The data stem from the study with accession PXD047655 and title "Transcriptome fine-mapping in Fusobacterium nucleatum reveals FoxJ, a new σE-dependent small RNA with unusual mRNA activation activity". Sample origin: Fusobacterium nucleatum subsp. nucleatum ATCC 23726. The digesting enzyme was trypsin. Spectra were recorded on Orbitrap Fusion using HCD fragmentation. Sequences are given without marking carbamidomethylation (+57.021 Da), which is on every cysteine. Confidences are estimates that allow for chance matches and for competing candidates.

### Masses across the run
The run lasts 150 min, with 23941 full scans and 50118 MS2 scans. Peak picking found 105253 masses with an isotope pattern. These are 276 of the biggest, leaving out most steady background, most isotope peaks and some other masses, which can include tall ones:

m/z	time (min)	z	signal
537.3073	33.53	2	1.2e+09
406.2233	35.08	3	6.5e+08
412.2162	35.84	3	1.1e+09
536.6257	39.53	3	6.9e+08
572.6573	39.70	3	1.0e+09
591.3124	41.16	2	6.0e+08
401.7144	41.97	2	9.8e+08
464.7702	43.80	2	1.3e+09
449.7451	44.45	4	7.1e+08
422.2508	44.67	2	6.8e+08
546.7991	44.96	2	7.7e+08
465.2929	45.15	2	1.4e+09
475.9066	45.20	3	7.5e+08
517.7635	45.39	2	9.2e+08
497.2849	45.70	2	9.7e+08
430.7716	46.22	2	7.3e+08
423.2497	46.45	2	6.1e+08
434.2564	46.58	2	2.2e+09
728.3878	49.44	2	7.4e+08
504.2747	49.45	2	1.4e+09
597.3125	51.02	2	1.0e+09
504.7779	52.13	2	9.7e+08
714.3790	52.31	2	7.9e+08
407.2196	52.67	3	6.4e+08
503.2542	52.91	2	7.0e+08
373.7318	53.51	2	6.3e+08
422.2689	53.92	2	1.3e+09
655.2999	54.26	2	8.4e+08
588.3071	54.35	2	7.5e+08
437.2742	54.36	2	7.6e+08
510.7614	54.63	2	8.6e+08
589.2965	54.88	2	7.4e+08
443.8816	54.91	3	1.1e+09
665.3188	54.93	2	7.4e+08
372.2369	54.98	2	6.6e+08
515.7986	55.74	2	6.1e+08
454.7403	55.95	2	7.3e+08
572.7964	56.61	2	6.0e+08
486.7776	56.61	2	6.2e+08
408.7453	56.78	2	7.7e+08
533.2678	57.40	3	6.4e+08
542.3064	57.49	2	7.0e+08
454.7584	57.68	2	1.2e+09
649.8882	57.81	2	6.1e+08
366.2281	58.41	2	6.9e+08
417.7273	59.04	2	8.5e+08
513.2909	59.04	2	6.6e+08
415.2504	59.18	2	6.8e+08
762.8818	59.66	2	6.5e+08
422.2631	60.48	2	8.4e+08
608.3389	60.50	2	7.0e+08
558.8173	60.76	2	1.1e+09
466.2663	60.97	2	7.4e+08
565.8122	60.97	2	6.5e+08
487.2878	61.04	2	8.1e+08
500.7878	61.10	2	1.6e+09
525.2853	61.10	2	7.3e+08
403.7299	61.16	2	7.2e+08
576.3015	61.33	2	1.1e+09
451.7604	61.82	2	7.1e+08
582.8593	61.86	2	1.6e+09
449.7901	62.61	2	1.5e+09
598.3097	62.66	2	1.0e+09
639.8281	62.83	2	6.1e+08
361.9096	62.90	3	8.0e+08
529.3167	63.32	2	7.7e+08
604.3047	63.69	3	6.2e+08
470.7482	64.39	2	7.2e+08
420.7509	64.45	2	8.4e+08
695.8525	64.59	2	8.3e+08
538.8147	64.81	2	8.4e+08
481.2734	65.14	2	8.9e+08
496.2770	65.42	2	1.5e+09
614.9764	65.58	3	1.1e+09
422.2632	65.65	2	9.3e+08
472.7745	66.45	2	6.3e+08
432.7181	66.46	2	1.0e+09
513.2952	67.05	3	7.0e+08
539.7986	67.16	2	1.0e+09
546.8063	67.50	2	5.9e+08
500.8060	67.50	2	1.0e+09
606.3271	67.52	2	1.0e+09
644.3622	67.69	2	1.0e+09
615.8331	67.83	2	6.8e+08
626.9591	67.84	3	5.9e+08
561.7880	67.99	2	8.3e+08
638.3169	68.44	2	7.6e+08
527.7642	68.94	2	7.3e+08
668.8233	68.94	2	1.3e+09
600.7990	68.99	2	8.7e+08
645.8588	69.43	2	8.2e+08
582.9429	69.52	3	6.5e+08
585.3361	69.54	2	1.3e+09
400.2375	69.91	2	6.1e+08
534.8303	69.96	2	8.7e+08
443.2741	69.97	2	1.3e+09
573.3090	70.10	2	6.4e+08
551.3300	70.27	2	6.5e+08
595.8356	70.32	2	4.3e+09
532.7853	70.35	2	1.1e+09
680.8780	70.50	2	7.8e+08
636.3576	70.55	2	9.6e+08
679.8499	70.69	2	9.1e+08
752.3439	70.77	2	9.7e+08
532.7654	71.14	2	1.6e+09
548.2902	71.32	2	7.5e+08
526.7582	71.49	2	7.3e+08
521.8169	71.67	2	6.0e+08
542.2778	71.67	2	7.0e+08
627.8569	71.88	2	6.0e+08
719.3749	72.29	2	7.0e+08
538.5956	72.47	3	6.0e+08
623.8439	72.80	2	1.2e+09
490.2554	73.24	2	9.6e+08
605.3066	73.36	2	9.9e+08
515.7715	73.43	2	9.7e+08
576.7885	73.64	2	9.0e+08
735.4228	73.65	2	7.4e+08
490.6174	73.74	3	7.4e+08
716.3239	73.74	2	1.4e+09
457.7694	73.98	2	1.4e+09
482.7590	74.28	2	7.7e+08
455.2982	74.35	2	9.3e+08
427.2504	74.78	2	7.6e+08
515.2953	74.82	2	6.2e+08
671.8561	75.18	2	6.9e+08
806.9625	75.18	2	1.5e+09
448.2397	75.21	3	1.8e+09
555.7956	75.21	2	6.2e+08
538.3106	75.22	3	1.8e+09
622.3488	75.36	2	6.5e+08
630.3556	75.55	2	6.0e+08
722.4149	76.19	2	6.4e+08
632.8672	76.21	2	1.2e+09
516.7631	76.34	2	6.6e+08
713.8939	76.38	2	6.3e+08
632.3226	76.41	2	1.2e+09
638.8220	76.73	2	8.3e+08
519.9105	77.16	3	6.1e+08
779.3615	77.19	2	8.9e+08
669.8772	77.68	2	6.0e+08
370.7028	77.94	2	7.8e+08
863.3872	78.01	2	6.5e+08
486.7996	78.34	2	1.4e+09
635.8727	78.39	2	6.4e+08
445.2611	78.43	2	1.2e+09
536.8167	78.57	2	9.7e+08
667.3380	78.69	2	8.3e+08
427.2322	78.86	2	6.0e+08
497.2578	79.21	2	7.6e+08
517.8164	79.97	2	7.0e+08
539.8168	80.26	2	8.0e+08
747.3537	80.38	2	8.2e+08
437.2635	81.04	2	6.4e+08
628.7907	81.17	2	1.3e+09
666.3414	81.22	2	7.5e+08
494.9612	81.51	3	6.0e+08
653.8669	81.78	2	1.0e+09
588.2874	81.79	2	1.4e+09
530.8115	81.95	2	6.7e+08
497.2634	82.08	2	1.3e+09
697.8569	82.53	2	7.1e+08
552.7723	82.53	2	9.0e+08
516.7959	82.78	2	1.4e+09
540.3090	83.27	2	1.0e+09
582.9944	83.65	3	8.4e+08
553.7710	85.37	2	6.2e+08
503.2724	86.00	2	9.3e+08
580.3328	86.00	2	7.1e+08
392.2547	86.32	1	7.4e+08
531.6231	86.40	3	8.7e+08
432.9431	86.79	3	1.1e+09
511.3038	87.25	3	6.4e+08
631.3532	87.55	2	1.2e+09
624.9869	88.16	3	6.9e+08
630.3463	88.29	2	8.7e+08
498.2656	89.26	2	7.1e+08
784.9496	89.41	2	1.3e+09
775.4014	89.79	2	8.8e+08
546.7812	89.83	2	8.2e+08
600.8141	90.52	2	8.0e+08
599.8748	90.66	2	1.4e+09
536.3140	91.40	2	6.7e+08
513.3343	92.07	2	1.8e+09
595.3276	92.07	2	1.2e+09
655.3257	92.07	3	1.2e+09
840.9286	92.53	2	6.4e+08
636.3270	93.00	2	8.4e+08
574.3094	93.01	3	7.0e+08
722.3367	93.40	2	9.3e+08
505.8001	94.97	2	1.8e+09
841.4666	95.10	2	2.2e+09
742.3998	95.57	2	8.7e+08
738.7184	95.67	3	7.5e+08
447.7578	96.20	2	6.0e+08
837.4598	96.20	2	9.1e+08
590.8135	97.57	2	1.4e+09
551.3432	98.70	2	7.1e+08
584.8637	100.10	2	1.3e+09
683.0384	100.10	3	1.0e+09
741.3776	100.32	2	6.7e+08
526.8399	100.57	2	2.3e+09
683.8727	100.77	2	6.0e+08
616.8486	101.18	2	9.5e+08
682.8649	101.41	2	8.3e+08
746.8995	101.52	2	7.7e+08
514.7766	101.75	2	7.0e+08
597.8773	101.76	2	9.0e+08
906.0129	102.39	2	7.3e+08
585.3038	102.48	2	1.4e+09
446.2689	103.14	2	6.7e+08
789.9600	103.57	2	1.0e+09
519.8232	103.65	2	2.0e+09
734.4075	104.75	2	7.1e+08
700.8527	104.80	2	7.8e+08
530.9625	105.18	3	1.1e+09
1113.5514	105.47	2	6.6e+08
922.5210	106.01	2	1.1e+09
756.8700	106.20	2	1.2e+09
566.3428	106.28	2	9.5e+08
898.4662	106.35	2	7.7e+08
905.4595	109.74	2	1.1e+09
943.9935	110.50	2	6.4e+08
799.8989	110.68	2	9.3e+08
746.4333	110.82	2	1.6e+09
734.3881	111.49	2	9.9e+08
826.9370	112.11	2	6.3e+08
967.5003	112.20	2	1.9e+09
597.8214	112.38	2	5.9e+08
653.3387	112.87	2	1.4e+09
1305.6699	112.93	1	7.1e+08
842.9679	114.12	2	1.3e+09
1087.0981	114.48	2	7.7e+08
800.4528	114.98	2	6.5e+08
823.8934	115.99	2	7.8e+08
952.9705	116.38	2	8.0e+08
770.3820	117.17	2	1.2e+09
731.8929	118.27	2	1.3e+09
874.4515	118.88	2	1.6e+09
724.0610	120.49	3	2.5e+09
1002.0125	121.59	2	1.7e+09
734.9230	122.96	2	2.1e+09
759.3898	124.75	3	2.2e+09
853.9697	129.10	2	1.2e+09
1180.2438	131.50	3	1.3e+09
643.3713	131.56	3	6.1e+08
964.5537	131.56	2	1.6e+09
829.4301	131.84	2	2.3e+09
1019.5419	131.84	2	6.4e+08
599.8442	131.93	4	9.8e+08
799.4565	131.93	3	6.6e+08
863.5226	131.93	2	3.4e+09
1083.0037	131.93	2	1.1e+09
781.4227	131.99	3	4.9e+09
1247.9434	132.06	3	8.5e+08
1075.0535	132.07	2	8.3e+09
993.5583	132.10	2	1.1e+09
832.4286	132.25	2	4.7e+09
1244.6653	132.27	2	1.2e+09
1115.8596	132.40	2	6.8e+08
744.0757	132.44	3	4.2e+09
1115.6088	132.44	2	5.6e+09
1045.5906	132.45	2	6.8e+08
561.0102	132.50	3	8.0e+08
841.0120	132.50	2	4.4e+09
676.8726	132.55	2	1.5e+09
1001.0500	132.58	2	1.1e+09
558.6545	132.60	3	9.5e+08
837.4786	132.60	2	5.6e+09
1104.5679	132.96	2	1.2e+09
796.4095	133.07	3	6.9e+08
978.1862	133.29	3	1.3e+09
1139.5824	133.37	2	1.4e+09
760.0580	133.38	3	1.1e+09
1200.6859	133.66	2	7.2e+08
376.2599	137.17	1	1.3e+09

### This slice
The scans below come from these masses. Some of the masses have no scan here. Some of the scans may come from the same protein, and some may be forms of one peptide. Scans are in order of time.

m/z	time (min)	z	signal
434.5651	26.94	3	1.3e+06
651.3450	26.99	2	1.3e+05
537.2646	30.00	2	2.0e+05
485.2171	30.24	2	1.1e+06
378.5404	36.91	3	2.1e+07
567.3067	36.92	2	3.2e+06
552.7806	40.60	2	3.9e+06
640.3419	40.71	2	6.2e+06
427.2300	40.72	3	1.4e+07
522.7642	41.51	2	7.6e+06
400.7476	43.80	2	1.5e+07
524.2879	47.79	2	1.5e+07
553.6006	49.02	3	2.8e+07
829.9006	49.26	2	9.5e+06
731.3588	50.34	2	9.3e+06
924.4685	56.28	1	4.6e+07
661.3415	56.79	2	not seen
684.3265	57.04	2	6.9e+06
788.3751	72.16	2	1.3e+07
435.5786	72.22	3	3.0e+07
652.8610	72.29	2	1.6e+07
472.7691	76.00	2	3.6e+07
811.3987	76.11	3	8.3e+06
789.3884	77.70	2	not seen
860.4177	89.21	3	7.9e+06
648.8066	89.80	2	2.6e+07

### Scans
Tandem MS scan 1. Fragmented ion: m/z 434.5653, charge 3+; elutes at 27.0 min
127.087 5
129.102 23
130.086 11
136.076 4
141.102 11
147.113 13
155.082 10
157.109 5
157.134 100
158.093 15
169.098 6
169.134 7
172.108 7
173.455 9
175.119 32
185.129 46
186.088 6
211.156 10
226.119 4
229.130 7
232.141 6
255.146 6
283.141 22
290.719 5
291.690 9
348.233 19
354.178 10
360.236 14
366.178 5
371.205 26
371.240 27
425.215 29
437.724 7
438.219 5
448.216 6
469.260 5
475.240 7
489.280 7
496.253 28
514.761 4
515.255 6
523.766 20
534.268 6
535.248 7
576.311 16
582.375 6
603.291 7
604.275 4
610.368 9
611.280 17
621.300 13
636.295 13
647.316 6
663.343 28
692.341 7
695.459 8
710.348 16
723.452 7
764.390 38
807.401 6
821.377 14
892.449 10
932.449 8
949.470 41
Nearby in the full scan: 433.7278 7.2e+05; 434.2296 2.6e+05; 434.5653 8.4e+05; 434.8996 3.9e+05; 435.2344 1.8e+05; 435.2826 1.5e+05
Fragment assignments:
ion	m/z
PG-CO internal	127.087
y1-H2O+	129.102
y1-NH3+	130.086
AP-CO internal	141.102
y1+	147.113
PG internal	155.082
a2+	157.134
GQ-CO internal	158.093
AP internal	169.098
y3-NH3++	172.108
b2+	185.129
GQ internal	186.088
APG internal	226.119
PGQ internal	283.141
APGQ internal	354.178
y3+	360.236
y8-H2O++	437.724
y8-NH3++	438.219
y9++	475.240
y4+	489.280
y10-H2O++	514.761
y10-NH3++	515.255
y10++	523.766
y5+	576.311
y6+	663.343
y7+	764.390
y8+	892.449
y9-NH3+	932.449
y9+	949.470
First choice: AIAPGQTSSEGRK, probability 0.99
Likely interfering peptide: RVDYSAR (2+, m/z 433.73): y1+ 175.119, b3+ 371.205, y4+ 496.253, b4+ 534.268, y5+ 611.280, b5+ 621.300, b6+ 692.341, y6+ 710.348

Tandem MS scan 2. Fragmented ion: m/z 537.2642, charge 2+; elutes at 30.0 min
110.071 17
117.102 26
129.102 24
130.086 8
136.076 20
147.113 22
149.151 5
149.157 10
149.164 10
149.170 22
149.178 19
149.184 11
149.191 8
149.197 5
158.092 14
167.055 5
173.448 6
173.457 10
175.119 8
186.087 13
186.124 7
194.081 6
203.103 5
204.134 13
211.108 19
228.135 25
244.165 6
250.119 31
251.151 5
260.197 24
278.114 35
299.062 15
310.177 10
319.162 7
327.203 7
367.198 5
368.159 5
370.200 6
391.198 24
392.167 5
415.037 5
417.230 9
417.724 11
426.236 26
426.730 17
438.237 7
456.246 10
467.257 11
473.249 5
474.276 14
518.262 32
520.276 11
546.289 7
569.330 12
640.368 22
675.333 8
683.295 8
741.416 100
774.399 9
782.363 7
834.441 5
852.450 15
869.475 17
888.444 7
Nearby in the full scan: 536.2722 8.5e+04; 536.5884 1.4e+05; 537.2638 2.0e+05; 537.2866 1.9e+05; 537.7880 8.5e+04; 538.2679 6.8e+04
Fragment assignments:
ion	m/z
y1-H2O+	129.102
y1-NH3+	130.086
y1+	147.113
a2+	158.092
b2+	186.087
y2-H2O+	186.124
y2+	204.134
y3+	319.162
y5+	546.289
y6+	675.333
y7+	774.399
y8+	888.444
First choice: NANVEVQDGK, probability 0.90

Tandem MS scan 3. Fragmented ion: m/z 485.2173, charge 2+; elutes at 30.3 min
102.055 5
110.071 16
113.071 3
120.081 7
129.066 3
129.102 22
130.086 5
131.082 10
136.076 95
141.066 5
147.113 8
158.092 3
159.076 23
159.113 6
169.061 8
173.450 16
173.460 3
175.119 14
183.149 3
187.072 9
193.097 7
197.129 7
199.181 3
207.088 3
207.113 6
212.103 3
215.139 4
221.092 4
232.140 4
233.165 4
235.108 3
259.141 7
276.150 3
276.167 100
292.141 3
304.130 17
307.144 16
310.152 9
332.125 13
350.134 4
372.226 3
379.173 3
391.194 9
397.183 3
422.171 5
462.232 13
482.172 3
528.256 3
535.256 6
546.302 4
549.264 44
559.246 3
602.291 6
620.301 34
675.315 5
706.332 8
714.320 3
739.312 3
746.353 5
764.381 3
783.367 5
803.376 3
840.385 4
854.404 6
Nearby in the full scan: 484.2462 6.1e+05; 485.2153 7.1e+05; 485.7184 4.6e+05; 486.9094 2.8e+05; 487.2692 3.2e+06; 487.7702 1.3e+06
Fragment assignments:
ion	m/z
a1+	102.055
imm(Y)	136.076
y1-NH3+	158.092
a2+	159.076
b2-H2O+	169.061
y1+	175.119
b2+	187.072
GY-CO internal	193.097
YA-CO internal	207.113
GY internal	221.092
YA internal	235.108
y2-NH3+	259.141
y2+	276.167
b3-H2O+	332.125
b3+	350.134
y3+	391.194
y4+	462.232
y5+	549.264
y6-H2O+	602.291
y6+	620.301
y7+	783.367
y8+	840.385
First choice: EGYASADTR, probability 0.99

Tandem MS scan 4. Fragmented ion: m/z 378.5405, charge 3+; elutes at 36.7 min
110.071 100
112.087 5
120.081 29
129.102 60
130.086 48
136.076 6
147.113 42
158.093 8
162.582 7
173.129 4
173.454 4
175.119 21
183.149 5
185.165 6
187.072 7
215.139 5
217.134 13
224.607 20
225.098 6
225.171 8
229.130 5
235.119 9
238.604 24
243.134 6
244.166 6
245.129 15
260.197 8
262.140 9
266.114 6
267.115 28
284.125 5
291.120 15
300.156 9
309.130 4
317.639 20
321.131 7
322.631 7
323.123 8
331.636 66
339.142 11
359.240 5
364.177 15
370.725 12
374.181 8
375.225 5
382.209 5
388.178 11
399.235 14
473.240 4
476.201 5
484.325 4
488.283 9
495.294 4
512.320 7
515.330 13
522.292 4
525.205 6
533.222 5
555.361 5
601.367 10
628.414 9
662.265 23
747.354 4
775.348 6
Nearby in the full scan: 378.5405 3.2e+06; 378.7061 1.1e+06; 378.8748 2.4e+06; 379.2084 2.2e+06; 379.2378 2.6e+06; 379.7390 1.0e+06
Fragment assignments:
ion	m/z
imm(H)	110.071
y1-H2O+	129.102
y1-NH3+	130.086
y1+	147.113
GE internal	187.072
EL-CO internal	215.139
b2+	225.098
b4++	238.604
EL internal	243.134
y2+	260.197
b5++	267.115
GEL internal	300.156
NHG internal	309.130
b3-H2O+	321.131
b6-H2O++	322.631
b6-NH3++	323.123
b6++	331.636
b3+	339.142
b7++	388.178
b4+	476.201
b5+	533.222
b6+	662.265
a7+	747.354
b7+	775.348
First choice: HSNHGELVLK, probability 0.99

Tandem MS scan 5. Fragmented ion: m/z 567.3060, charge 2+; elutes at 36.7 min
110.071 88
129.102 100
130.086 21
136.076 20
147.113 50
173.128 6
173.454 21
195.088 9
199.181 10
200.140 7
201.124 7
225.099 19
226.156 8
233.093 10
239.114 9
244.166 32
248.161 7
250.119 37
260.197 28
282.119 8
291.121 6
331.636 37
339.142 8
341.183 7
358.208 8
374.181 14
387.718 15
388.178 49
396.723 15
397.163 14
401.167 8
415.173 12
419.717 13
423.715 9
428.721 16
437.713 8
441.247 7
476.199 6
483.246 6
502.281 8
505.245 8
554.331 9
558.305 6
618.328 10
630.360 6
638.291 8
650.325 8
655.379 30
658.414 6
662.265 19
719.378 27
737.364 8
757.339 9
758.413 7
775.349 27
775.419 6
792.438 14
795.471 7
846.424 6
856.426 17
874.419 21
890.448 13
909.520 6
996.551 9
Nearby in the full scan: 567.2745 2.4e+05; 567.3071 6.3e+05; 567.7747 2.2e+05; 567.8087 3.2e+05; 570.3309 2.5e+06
Same neutral mass as scan 4, in a different charge state and at about the same time. Recurring here: scan 4's b3+, b4+, b6+, b6++, b7+, b7++, y1+ and y2+.
Fragment assignments:
ion	m/z
imm(H)	110.071
y1-H2O+	129.102
y1-NH3+	130.086
y1+	147.113
HG internal	195.088
b2+	225.099
y2+	260.197
b6++	331.636
b3+	339.142
b7++	388.178
b8++	437.713
b4+	476.199
p-H2O++	558.305
y6+	658.414
b6+	662.265
b7-H2O+	757.339
b7+	775.349
y7+	795.471
a8+	846.424
b8+	874.419
y8+	909.520
y9+	996.551
First choice: HSNHGELVLK, probability 0.99
Likely interfering peptide: NYHTLM[Oxidation]NPK (2+, m/z 567.27): y2+ 244.166, y3+ 358.208, b3+ 415.173, y4+ 505.245, y5+ 618.328, y6+ 719.378

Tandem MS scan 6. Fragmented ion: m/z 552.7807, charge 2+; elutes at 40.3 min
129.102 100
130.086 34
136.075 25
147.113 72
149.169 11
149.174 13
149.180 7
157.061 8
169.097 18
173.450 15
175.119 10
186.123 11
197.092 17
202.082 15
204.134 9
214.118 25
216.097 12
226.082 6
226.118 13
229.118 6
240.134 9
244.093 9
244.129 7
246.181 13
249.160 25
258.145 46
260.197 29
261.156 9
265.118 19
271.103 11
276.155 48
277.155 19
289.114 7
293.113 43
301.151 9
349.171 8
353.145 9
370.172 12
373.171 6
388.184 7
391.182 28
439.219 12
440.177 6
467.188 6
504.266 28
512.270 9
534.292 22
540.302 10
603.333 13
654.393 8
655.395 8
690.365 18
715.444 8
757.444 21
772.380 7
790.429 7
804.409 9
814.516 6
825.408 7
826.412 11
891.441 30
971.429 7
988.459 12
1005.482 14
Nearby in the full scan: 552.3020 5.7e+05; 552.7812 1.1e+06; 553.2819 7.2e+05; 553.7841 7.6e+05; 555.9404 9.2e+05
Fragment assignments:
ion	m/z
y1-H2O+	129.102
y1-NH3+	130.086
y1+	147.113
a2+	186.123
b2-NH3+	197.092
b2+	214.118
y2-H2O+	258.145
SNS-H2O internal	271.103
y2+	276.155
SNS internal	289.114
b3+	301.151
y3-H2O+	373.171
SNSV internal	388.184
y3+	391.182
y4+	504.266
y5+	603.333
y6+	690.365
y7+	804.409
y8+	891.441
y9-NH3+	988.459
y9+	1005.482
First choice: VNSNSVIDEK, probability 0.99

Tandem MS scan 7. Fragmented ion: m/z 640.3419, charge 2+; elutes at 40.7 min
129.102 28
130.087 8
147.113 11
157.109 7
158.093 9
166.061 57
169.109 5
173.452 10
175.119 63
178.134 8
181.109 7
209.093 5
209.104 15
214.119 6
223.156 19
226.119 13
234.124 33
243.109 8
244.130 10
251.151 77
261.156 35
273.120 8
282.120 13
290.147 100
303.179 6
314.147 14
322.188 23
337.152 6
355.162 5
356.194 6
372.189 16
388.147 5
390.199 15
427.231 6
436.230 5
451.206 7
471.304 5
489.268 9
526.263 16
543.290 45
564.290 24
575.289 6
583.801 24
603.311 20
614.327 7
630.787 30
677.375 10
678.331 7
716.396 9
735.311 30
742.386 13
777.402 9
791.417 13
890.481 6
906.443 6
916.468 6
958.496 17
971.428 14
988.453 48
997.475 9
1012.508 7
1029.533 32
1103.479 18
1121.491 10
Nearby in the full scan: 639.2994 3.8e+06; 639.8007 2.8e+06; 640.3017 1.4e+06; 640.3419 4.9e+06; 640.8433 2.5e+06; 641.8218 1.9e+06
Fragment assignments:
ion	m/z
y1-H2O+	129.102
y1-NH3+	130.087
y1+	147.113
a2+	223.156
y2-NH3+	244.130
b2+	251.151
y2+	261.156
ANQ internal	314.147
b3+	322.188
NQI internal	356.194
y3-H2O+	372.189
y3+	390.199
ANQI internal	427.231
b4+	436.230
HANQ internal	451.206
y4+	489.268
b5+	564.290
y10-NH3++	575.289
y10++	583.801
y5+	603.311
b6+	677.375
y6+	716.396
b7+	791.417
b8+	890.481
y8+	958.496
y9-NH3+	1012.508
y9+	1029.533
First choice: IHANQINVENK, probability 0.99
Likely interfering peptide: RGLTDAQMDDR (2+, m/z 639.30): y1+ 175.119, y2+ 290.147, b5+ 543.290, b6+ 614.327, y6+ 735.311, b7+ 742.386, b9+ 988.453, b10+ 1103.479, y10+ 1121.491

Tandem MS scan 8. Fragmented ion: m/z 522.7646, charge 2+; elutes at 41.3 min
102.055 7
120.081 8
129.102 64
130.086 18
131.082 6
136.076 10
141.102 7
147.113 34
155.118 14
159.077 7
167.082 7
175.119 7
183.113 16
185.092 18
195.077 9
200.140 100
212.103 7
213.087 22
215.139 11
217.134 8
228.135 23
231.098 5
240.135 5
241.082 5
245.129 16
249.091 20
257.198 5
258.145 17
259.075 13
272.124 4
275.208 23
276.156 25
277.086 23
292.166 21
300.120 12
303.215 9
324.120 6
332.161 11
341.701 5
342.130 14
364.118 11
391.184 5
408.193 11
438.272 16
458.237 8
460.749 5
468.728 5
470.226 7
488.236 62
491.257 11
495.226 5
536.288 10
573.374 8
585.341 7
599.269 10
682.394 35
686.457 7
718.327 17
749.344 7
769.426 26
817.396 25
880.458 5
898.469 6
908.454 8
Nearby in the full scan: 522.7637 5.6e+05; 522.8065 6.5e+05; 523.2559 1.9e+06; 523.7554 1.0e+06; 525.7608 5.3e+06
Fragment assignments:
ion	m/z
imm(E)	102.055
y1-H2O+	129.102
y1-NH3+	130.086
y1+	147.113
a2+	200.140
b2+	228.135
y2-H2O+	258.145
y2+	276.156
EPD-H2O internal	324.120
EPD internal	342.130
y3+	391.184
y4-H2O+	470.226
y4+	488.236
y5-H2O+	599.269
y6+	718.327
y7+	817.396
First choice: NIVTEPDEK, probability 0.99
Likely interfering peptide: M[Oxidation]ESPFYKK (2+, m/z 523.26): y2+ 275.208, b2+ 277.086, b3+ 364.118, y3+ 438.272, y4+ 585.341, y5+ 682.394, y6+ 769.426, y7+ 898.469

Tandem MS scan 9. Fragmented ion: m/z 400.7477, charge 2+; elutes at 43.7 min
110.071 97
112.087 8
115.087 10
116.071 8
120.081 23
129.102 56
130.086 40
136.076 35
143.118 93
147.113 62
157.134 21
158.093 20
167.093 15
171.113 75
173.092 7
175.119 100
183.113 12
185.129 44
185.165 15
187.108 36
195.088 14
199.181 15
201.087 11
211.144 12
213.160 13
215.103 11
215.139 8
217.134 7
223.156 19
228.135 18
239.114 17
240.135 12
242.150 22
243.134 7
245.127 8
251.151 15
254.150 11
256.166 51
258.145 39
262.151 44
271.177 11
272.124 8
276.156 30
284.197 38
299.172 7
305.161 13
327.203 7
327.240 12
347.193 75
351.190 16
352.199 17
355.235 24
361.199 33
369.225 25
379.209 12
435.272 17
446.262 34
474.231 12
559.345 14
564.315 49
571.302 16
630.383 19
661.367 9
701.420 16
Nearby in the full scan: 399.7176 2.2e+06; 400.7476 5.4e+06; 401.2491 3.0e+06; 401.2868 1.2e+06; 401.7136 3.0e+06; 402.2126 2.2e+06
Fragment assignments:
ion	m/z
y1-H2O+	129.102
y1-NH3+	130.086
a2+	143.118
y1+	147.113
b2+	171.113
b3+	242.150
AAL internal	256.166
y2-H2O+	258.145
y2+	276.156
ALV internal	284.197
a4+	327.240
y3+	347.193
b4+	355.235
y4+	446.262
y5+	559.345
y6+	630.383
y7+	701.420
First choice: VAALVAEK, probability 0.99

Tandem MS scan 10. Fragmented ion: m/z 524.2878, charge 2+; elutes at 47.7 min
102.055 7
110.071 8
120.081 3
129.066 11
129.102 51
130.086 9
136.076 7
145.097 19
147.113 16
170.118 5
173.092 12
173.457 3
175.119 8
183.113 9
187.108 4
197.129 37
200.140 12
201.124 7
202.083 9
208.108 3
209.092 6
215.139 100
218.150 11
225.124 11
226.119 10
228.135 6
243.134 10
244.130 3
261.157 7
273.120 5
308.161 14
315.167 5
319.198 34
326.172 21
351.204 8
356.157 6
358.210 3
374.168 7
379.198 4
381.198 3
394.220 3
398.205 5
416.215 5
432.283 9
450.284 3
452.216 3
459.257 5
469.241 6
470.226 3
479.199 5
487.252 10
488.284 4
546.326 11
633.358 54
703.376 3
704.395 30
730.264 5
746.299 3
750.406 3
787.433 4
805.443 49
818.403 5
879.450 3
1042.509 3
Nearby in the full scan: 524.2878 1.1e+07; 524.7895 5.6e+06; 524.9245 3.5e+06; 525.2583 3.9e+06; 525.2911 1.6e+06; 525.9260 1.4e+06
Fragment assignments:
ion	m/z
a1+	102.055
y1-H2O+	129.102
y1-NH3+	130.086
TA-CO internal	145.097
y1+	147.113
TA internal	173.092
y2-H2O+	200.140
y2-NH3+	201.124
SN internal	202.083
a2+	215.139
y2+	218.150
b2-H2O+	225.124
NI internal	228.135
b2+	243.134
ASN internal	273.120
SNI internal	315.167
y3+	319.198
b3-H2O+	326.172
TASN internal	374.168
y8-H2O++	394.220
SNIT internal	416.215
y4+	432.283
y5+	546.326
y6+	633.358
y7+	704.395
y8-H2O+	787.433
y8+	805.443
First choice: EITASNITAK, probability 0.99

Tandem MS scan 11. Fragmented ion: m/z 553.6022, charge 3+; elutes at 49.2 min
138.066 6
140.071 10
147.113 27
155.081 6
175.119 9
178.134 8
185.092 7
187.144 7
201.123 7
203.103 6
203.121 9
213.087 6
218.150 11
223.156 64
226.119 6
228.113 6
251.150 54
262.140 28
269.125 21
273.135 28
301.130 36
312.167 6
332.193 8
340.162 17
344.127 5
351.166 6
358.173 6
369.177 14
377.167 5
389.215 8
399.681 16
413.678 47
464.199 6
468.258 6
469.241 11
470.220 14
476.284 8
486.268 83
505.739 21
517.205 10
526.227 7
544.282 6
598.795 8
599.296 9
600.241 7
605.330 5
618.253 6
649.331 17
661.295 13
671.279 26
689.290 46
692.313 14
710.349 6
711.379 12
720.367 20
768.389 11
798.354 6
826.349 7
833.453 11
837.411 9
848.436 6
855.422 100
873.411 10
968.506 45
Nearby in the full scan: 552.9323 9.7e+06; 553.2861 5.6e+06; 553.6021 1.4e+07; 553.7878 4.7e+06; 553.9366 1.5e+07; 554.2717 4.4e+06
Fragment assignments:
ion	m/z
y1+	147.113
PG internal	155.081
y2-NH3+	201.123
y2+	218.150
PGN internal	269.125
a2+	273.135
b2+	301.130
y3+	332.193
PGNA internal	340.162
y4+	389.215
b7++	413.678
y5-NH3+	469.241
b8++	470.220
y5+	486.268
b9++	505.739
b4+	517.205
b5-H2O+	600.241
b5+	618.253
y6+	649.331
a6+	661.295
b6-H2O+	671.279
b6+	689.290
y7+	720.367
a7+	798.354
b7+	826.349
y8+	833.453
First choice: HYTDTAHLAYPGNAK, probability 0.99
Likely interfering peptide: HLSYETISR (2+, m/z 553.29): y1+ 175.119, b2+ 251.150, y4+ 476.284, y5+ 605.330, y6+ 768.389, y7+ 855.422, y8+ 968.506

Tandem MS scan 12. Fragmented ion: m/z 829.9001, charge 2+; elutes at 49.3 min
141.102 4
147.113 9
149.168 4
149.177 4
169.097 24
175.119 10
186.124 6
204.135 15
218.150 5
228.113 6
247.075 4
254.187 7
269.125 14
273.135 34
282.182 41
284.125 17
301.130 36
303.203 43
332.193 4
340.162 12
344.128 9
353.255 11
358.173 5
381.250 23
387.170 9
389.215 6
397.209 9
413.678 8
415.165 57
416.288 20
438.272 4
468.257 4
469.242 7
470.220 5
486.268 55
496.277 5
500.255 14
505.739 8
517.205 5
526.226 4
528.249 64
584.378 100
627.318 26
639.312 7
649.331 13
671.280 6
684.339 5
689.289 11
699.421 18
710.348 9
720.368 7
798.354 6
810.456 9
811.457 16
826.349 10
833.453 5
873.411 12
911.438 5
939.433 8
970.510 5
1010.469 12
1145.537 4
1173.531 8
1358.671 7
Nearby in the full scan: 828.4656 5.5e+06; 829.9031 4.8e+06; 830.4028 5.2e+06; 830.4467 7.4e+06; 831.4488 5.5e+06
The same neutral mass as scan 11, at another charge and at about the same time. Shared peaks include that scan's y1+, y2+, y3+, y4+, y5+, y6+, y7+ and y8+.
Fragment assignments:
ion	m/z
y1+	147.113
y2+	218.150
PGN internal	269.125
a2+	273.135
b2+	301.130
y3+	332.193
PGNA internal	340.162
y4+	389.215
b7++	413.678
y5-NH3+	469.242
b8++	470.220
y5+	486.268
b9++	505.739
b4+	517.205
y6+	649.331
b6-H2O+	671.280
b6+	689.289
y7+	720.368
a7+	798.354
b7+	826.349
y8+	833.453
a8+	911.438
b8+	939.433
y9+	970.510
b9+	1010.469
a10+	1145.537
b10+	1173.531
y13+	1358.671
First choice: HYTDTAHLAYPGNAK, probability 0.99

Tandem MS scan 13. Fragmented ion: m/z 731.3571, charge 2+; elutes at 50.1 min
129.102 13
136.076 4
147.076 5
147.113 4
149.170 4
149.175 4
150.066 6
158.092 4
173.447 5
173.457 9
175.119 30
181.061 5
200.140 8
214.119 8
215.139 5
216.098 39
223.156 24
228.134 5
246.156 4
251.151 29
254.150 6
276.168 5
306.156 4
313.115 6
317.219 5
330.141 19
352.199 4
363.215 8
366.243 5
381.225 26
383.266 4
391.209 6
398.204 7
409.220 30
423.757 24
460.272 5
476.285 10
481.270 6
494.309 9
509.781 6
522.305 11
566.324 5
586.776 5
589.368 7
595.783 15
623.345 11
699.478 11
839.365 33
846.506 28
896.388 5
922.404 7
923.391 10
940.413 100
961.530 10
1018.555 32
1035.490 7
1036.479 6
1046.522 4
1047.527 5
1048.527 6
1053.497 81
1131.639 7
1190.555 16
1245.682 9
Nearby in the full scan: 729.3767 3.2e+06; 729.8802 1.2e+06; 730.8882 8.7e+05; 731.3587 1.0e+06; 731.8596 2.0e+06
Fragment assignments:
ion	m/z
imm(Y)	136.076
y1-NH3+	158.092
y1+	175.119
TL internal	215.139
LH-CO internal	223.156
LH internal	251.151
b3-H2O+	254.150
TLH internal	352.199
a4+	381.225
b4-H2O+	391.209
b4+	409.220
a5+	494.309
b5+	522.305
y10-H2O++	586.776
y10++	595.783
y7+	839.365
y8-H2O+	922.404
y8-NH3+	923.391
y8+	940.413
y9-H2O+	1035.490
y9-NH3+	1036.479
y9+	1053.497
y10+	1190.555
First choice: GTLHLTGNNSYER, probability 0.90

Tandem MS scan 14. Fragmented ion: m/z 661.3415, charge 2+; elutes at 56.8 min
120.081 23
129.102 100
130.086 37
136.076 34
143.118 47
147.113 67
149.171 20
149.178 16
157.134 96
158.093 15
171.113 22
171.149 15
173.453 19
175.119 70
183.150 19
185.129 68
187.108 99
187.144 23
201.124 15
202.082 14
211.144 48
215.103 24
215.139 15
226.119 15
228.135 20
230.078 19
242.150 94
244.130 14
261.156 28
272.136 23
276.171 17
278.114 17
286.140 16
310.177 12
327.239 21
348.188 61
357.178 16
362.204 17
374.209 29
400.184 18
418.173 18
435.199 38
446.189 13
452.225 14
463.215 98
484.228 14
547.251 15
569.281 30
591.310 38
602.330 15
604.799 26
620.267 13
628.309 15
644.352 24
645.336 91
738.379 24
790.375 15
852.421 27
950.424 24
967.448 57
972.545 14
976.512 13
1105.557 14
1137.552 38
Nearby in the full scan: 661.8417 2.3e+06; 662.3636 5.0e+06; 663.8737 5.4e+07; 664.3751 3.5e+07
Fragment assignments:
ion	m/z
imm(F)	120.081
y1-H2O+	129.102
y1-NH3+	130.086
GL-CO internal	143.118
y1+	147.113
a2+	157.134
GL internal	171.113
b2+	185.129
SN internal	202.082
DN internal	230.078
b3+	242.150
y2-NH3+	244.130
y2+	261.156
FK internal	276.171
GLD internal	286.140
y3+	348.188
AGLD internal	357.178
GLDN internal	400.184
y4-NH3+	446.189
y4+	463.215
y8++	484.228
y10++	569.281
y5+	591.310
y11++	604.799
y6+	738.379
y7+	852.421
y8-NH3+	950.424
y8+	967.448
y10+	1137.552
First choice: LAGLDNFKN[Deamidated]SNK, probability 0.98

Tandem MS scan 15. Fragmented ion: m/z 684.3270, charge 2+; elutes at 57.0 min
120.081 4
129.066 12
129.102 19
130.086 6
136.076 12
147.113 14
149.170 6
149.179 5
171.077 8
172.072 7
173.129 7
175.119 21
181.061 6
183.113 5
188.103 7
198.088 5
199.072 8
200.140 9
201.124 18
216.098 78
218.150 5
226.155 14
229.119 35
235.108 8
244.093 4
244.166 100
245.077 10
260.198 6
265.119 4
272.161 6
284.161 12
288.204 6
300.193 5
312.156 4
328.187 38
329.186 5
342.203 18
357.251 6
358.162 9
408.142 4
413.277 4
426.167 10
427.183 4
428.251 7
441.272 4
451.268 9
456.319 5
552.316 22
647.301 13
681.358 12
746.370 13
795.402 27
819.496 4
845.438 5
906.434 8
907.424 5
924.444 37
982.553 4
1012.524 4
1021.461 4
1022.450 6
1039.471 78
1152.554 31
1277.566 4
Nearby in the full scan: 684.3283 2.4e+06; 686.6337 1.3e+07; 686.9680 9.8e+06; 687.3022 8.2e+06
Fragment assignments:
ion	m/z
imm(Y)	136.076
y1+	175.119
a2+	188.103
b2-H2O+	198.088
b2-NH3+	199.072
b2+	216.098
EN internal	244.093
DE internal	245.077
TY internal	265.119
y2+	288.204
b3-NH3+	312.156
b3+	329.186
b4-NH3+	427.183
y3+	451.268
y4+	552.316
y5+	681.358
y6+	795.402
y7-H2O+	906.434
y7-NH3+	907.424
y7+	924.444
y8-H2O+	1021.461
y8-NH3+	1022.450
y8+	1039.471
y9+	1152.554
First choice: TNIDENETYIR, probability 0.99
Likely interfering peptide: LDEYVVGQDEAK (2+, m/z 683.33): y1+ 147.113, y2+ 218.150, b2+ 229.119, b3+ 358.162, y6+ 647.301, y7+ 746.370, y8+ 845.438

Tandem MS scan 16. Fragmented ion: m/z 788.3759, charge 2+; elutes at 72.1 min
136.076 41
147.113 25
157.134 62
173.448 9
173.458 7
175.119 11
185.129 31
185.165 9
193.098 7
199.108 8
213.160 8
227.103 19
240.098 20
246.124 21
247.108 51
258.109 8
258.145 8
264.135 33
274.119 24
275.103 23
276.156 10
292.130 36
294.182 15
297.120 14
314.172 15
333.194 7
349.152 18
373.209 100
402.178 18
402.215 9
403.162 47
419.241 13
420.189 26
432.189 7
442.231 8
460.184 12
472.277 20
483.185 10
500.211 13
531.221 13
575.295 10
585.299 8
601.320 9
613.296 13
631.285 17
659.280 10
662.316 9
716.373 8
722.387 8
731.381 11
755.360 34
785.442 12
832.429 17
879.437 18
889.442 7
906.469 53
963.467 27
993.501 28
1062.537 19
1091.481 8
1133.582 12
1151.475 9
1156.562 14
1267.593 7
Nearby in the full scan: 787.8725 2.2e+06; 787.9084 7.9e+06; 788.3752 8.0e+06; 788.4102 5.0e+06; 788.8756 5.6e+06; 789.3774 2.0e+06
Fragment assignments:
ion	m/z
imm(Y)	136.076
y1+	147.113
a2+	264.135
b2-H2O+	274.119
b2-NH3+	275.103
b2+	292.130
y2+	294.182
b3-H2O+	402.178
b3-NH3+	403.162
b3+	420.189
PSSNN internal	500.211
PSSNNI internal	613.296
y6+	722.387
y8-NH3+	889.442
y8+	906.469
y9+	993.501
b10-H2O+	1151.475
y10+	1156.562
y11-NH3+	1267.593
First choice: QYQYSPSSNNIFK, probability 0.99

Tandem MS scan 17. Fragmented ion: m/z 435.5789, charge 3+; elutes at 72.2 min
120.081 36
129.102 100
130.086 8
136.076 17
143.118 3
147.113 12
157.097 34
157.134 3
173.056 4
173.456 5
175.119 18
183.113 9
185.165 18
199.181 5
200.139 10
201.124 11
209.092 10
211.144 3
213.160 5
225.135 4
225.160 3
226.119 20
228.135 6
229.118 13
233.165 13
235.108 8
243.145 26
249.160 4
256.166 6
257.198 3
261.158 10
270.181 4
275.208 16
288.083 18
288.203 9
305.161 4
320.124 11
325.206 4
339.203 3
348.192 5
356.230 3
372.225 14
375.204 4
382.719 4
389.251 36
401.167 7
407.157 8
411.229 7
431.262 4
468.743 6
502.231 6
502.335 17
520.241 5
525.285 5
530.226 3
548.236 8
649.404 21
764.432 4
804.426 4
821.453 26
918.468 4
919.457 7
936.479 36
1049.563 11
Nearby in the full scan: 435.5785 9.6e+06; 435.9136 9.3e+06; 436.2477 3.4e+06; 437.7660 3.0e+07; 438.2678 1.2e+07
Fragment assignments:
ion	m/z
imm(F)	120.081
a2+	129.102
y1-NH3+	130.086
y1+	147.113
b2+	157.097
DG internal	173.056
VL-CO internal	185.165
IN-CO internal	200.139
LD-CO internal	201.124
VL internal	213.160
IN internal	228.135
LD internal	229.118
FI-CO internal	233.165
NK internal	243.145
b3+	256.166
y2-H2O+	257.198
FI internal	261.158
GVL internal	270.181
y2+	275.208
DGD internal	288.083
GDF internal	320.124
y5++	325.206
INK internal	356.230
y3-NH3+	372.225
FIN internal	375.204
y6++	382.719
y3+	389.251
LDGD internal	401.167
y7++	411.229
y8++	468.743
y4+	502.335
y9++	525.285
y5+	649.404
y6+	764.432
y7-NH3+	804.426
y7+	821.453
y8-H2O+	918.468
y8-NH3+	919.457
y8+	936.479
y9+	1049.563
First choice: VGVLDGDFINKK, probability 0.99

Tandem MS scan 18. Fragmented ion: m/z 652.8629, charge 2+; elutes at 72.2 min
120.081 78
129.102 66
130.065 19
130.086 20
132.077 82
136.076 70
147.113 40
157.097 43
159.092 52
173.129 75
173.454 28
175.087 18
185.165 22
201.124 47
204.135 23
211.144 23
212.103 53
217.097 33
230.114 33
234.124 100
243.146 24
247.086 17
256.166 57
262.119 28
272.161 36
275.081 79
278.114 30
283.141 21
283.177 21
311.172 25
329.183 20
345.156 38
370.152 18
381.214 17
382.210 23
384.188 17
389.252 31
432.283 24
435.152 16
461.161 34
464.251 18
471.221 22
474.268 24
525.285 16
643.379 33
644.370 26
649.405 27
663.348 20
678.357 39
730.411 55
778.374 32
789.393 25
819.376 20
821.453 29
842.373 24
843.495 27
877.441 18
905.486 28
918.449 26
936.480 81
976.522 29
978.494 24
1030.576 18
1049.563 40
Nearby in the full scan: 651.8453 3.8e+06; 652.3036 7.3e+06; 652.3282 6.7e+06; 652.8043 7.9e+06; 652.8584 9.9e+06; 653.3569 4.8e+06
Same neutral mass as scan 17, in a different charge state and at about the same time. The peaks in common include scan 17's b3+, y1+, y3+, y5+, y7+, y8+, y9+ and y9++.
Fragment assignments:
ion	m/z
imm(F)	120.081
a2+	129.102
y1-NH3+	130.086
y1+	147.113
b2+	157.097
b3+	256.166
y3+	389.252
DGDF internal	435.152
y9++	525.285
y5+	649.405
y7+	821.453
y8+	936.480
y9+	1049.563
First choice: VGVLDGDFINKK, probability 0.99
Likely interfering peptide: GATVAVQGFGNVGK (2+, m/z 652.85): y2+ 204.135, b3+ 230.114, b4+ 329.183, y5+ 474.268, y7+ 678.357, y9+ 905.486, y10+ 976.522

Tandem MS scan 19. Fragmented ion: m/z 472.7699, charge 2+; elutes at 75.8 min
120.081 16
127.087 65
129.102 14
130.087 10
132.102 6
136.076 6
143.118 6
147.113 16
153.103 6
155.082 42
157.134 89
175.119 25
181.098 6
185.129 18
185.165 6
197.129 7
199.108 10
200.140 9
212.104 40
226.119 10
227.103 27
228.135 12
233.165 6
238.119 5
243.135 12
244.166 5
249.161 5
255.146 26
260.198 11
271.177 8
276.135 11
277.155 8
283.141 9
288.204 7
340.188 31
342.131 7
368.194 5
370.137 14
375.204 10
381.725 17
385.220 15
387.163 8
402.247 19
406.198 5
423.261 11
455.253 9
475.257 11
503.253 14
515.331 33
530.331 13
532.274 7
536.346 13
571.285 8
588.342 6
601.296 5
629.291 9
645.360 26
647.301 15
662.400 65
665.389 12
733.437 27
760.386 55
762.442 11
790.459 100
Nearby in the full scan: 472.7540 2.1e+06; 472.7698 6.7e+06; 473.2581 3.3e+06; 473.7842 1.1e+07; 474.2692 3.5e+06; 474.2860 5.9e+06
Fragment assignments:
ion	m/z
imm(F)	120.081
a2+	127.087
b2+	155.082
y1+	175.119
IN-CO internal	200.140
b3+	212.104
PGA internal	226.119
IN internal	228.135
a4+	255.146
y2-NH3+	271.177
GAF internal	276.135
b4+	283.141
y2+	288.204
FIN internal	375.204
y3-NH3+	385.220
y3+	402.247
y4+	515.331
y5+	662.400
y6+	733.437
y7+	790.459
First choice: GPGAFINIR, probability 0.99

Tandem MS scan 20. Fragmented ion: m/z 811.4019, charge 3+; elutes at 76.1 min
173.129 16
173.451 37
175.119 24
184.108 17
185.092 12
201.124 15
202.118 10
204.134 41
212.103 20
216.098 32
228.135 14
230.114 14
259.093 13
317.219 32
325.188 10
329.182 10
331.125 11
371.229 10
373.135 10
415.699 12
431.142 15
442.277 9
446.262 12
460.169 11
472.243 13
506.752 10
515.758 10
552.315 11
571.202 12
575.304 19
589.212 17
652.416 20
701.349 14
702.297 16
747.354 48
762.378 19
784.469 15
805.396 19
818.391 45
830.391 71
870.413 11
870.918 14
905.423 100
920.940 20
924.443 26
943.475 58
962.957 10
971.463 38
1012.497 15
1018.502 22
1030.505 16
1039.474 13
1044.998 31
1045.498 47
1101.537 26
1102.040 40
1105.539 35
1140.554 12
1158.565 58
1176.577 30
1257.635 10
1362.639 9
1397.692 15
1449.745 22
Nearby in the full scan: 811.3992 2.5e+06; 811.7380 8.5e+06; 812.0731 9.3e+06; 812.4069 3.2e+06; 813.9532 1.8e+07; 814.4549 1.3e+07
Fragment assignments:
ion	m/z
y1+	175.119
a2+	202.118
b2-H2O+	212.103
b2+	230.114
b3-H2O+	325.188
TNI internal	329.182
ENE internal	373.135
y4+	552.315
y12++	762.378
p-NH3+++	805.396
y14++	870.413
y14++ 13C	870.918
y15++	920.940
y7+	924.443
y16-NH3++	962.957
y16++	971.463
y8+	1039.474
y17++	1044.998
y17++ 13C	1045.498
y18++	1101.537
y18++ 13C	1102.040
First choice: QTLFTTTDRTNIDENETYIR picked at isotope +1, probability 0.99

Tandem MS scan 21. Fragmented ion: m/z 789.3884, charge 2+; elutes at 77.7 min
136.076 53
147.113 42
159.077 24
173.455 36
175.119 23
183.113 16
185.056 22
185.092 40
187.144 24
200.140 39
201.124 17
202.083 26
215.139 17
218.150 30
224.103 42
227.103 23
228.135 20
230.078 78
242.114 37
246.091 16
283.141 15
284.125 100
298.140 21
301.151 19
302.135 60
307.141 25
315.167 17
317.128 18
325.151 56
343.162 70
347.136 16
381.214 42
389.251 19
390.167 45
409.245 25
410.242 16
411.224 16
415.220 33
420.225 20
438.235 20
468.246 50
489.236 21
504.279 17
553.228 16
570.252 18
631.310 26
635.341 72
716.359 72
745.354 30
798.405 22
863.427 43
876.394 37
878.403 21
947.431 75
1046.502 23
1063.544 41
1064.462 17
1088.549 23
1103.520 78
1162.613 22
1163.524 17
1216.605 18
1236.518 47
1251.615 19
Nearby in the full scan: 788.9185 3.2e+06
Fragment assignments:
ion	m/z
imm(Y)	136.076
y1+	147.113
b2+	159.077
y2-H2O+	200.140
y2-NH3+	201.124
y2+	218.150
GVA internal	228.135
b3-H2O+	242.114
AMN internal	317.128
b4-H2O+	343.162
y3+	381.214
y4+	468.246
y5+	631.310
y6+	745.354
y7+	876.394
y8+	947.431
y9+	1046.502
y10+	1103.520
y11+	1216.605
First choice: GTTTLGVAMNYSYAK picked at isotope +1, probability 0.99

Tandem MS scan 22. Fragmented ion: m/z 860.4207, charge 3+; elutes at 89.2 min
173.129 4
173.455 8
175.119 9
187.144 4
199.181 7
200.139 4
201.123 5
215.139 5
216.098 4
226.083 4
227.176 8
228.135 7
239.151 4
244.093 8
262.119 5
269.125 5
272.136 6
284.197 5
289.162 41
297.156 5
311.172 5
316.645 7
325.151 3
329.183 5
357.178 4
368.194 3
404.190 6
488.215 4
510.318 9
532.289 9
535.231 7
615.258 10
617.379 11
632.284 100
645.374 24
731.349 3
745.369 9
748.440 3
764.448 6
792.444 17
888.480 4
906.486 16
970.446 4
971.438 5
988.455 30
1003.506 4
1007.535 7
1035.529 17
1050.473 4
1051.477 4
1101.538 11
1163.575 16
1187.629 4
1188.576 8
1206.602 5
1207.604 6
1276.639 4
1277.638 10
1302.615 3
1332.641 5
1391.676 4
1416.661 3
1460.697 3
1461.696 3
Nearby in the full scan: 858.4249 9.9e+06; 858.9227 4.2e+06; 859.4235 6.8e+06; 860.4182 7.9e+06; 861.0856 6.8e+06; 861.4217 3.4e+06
Fragment assignments:
ion	m/z
SI-CO internal	173.129
y1+	175.119
NI-CO internal	200.139
SI internal	201.123
NE-CO internal	216.098
NE-H2O internal	226.083
NI internal	228.135
b2-NH3+	239.151
NE internal	244.093
FN internal	262.119
y2-NH3+	272.136
y2+	289.162
y5++	316.645
IEN internal	357.178
b3-NH3+	368.194
y3+	404.190
b4+	532.289
y4+	535.231
y5-NH3+	615.258
a5+	617.379
y5+	632.284
b5+	645.374
b12-NH3++	731.349
y6+	745.369
a6+	764.448
b6+	792.444
b7-H2O+	888.480
b7+	906.486
y8-H2O+	970.446
y8+	988.455
a8+	1007.535
b8+	1035.529
y9+	1101.538
y10+	1188.576
b10+	1277.638
y11+	1302.615
b11+	1391.676
y12+	1416.661
b12-H2O+	1460.697
b12-H2O+ 13C	1461.696
First choice: VREFIFNEQNNSIENIPMDNR, probability 0.90

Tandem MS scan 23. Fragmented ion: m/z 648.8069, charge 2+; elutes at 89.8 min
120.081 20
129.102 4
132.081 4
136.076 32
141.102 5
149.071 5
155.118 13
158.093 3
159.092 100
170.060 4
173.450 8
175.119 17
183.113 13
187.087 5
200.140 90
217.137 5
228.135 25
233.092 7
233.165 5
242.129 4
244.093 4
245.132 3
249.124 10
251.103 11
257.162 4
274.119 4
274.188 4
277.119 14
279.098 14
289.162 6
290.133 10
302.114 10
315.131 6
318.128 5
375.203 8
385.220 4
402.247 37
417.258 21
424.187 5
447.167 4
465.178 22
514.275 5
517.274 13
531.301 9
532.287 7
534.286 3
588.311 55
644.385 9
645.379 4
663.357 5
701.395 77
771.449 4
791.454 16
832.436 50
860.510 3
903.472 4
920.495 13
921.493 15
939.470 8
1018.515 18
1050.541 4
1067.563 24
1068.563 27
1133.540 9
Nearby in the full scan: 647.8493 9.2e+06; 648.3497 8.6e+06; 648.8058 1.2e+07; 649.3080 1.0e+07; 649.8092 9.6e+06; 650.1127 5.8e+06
Fragment assignments:
ion	m/z
imm(Y)	136.076
y1-NH3+	158.093
imm(W)	159.092
y1+	175.119
MI-CO internal	217.137
DQ internal	244.093
MI internal	245.132
a2+	251.103
y2-NH3+	257.162
DW-CO internal	274.119
y2+	274.188
b2+	279.098
WM-CO internal	290.133
DW internal	302.114
ADQ internal	315.131
WM internal	318.128
y3-NH3+	385.220
y3+	402.247
b3-H2O+	447.167
b3+	465.178
y4+	517.274
y5+	588.311
y6+	701.395
y7+	832.436
y8+	1018.515
y9+	1133.540
First choice: YDWMIADQVR, probability 0.99
Likely interfering peptide: NIFEFINNRK (2+, m/z 647.85): b2+ 228.135, b3+ 375.203, y3+ 417.258, y4+ 531.301, y5+ 644.385, y6+ 791.454, y7+ 920.495, y8+ 1067.563

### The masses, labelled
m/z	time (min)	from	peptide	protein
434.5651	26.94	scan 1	AIAPGQTSSEGRK	Serine protease (Q8R6D6)
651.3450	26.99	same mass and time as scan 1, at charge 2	AIAPGQTSSEGRK	Serine protease (Q8R6D6)
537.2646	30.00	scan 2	NANVEVQDGK	a variant or close relative of Serine protease (Q8R6D6)
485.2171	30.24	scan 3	EGYASADTR	a variant or close relative of Serine protease (Q8R6D6)
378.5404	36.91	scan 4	HSNHGELVLK	Serine protease (Q8R6D6)
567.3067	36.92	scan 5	HSNHGELVLK	Serine protease (Q8R6D6)
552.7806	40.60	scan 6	VNSNSVIDEK	Serine protease (Q8R6D6)
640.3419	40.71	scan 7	IHANQINVENK	Serine protease (Q8R6D6)
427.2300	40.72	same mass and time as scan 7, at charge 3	IHANQINVENK	Serine protease (Q8R6D6)
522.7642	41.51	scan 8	NIVTEPDEK	Serine protease (Q8R6D6)
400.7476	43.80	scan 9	VAALVAEK	Serine protease (Q8R6D6)
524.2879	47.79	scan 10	EITASNITAK	Serine protease (Q8R6D6)
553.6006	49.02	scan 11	HYTDTAHLAYPGNAK	Serine protease (Q8R6D6)
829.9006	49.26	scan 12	HYTDTAHLAYPGNAK	Serine protease (Q8R6D6)
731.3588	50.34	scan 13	GTLHLTGNNSYER	Serine protease (Q8R6D6)
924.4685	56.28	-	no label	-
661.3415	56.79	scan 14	LAGLDNFKN[Deamidated]SNK	Serine protease (Q8R6D6)
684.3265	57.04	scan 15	TNIDENETYIR	Serine protease (Q8R6D6)
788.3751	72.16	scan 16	QYQYSPSSNNIFK	Serine protease (Q8R6D6)
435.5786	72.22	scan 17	VGVLDGDFINKK	Serine protease (Q8R6D6)
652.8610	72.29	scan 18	VGVLDGDFINKK	Serine protease (Q8R6D6)
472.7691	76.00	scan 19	GPGAFINIR	Serine protease (Q8R6D6)
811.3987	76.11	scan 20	QTLFTTTDRTNIDENETYIR picked at isotope +1	Serine protease (Q8R6D6)
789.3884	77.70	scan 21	GTTTLGVAMNYSYAK picked at isotope +1	Serine protease (Q8R6D6)
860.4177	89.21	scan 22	VREFIFNEQNNSIENIPMDNR	Serine protease (Q8R6D6)
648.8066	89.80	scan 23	YDWMIADQVR	a variant or close relative of Serine protease (Q8R6D6)

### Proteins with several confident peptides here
- Scans 1, 2, 3, 4, 5, 6, 7, 8, 9, 10, 11, 12, 13, 14, 15, 16, 17, 18, 19, 20, 21, 22 and 23: 20 peptides of Serine protease (FN1950, Q8R6D6) or of its close relatives.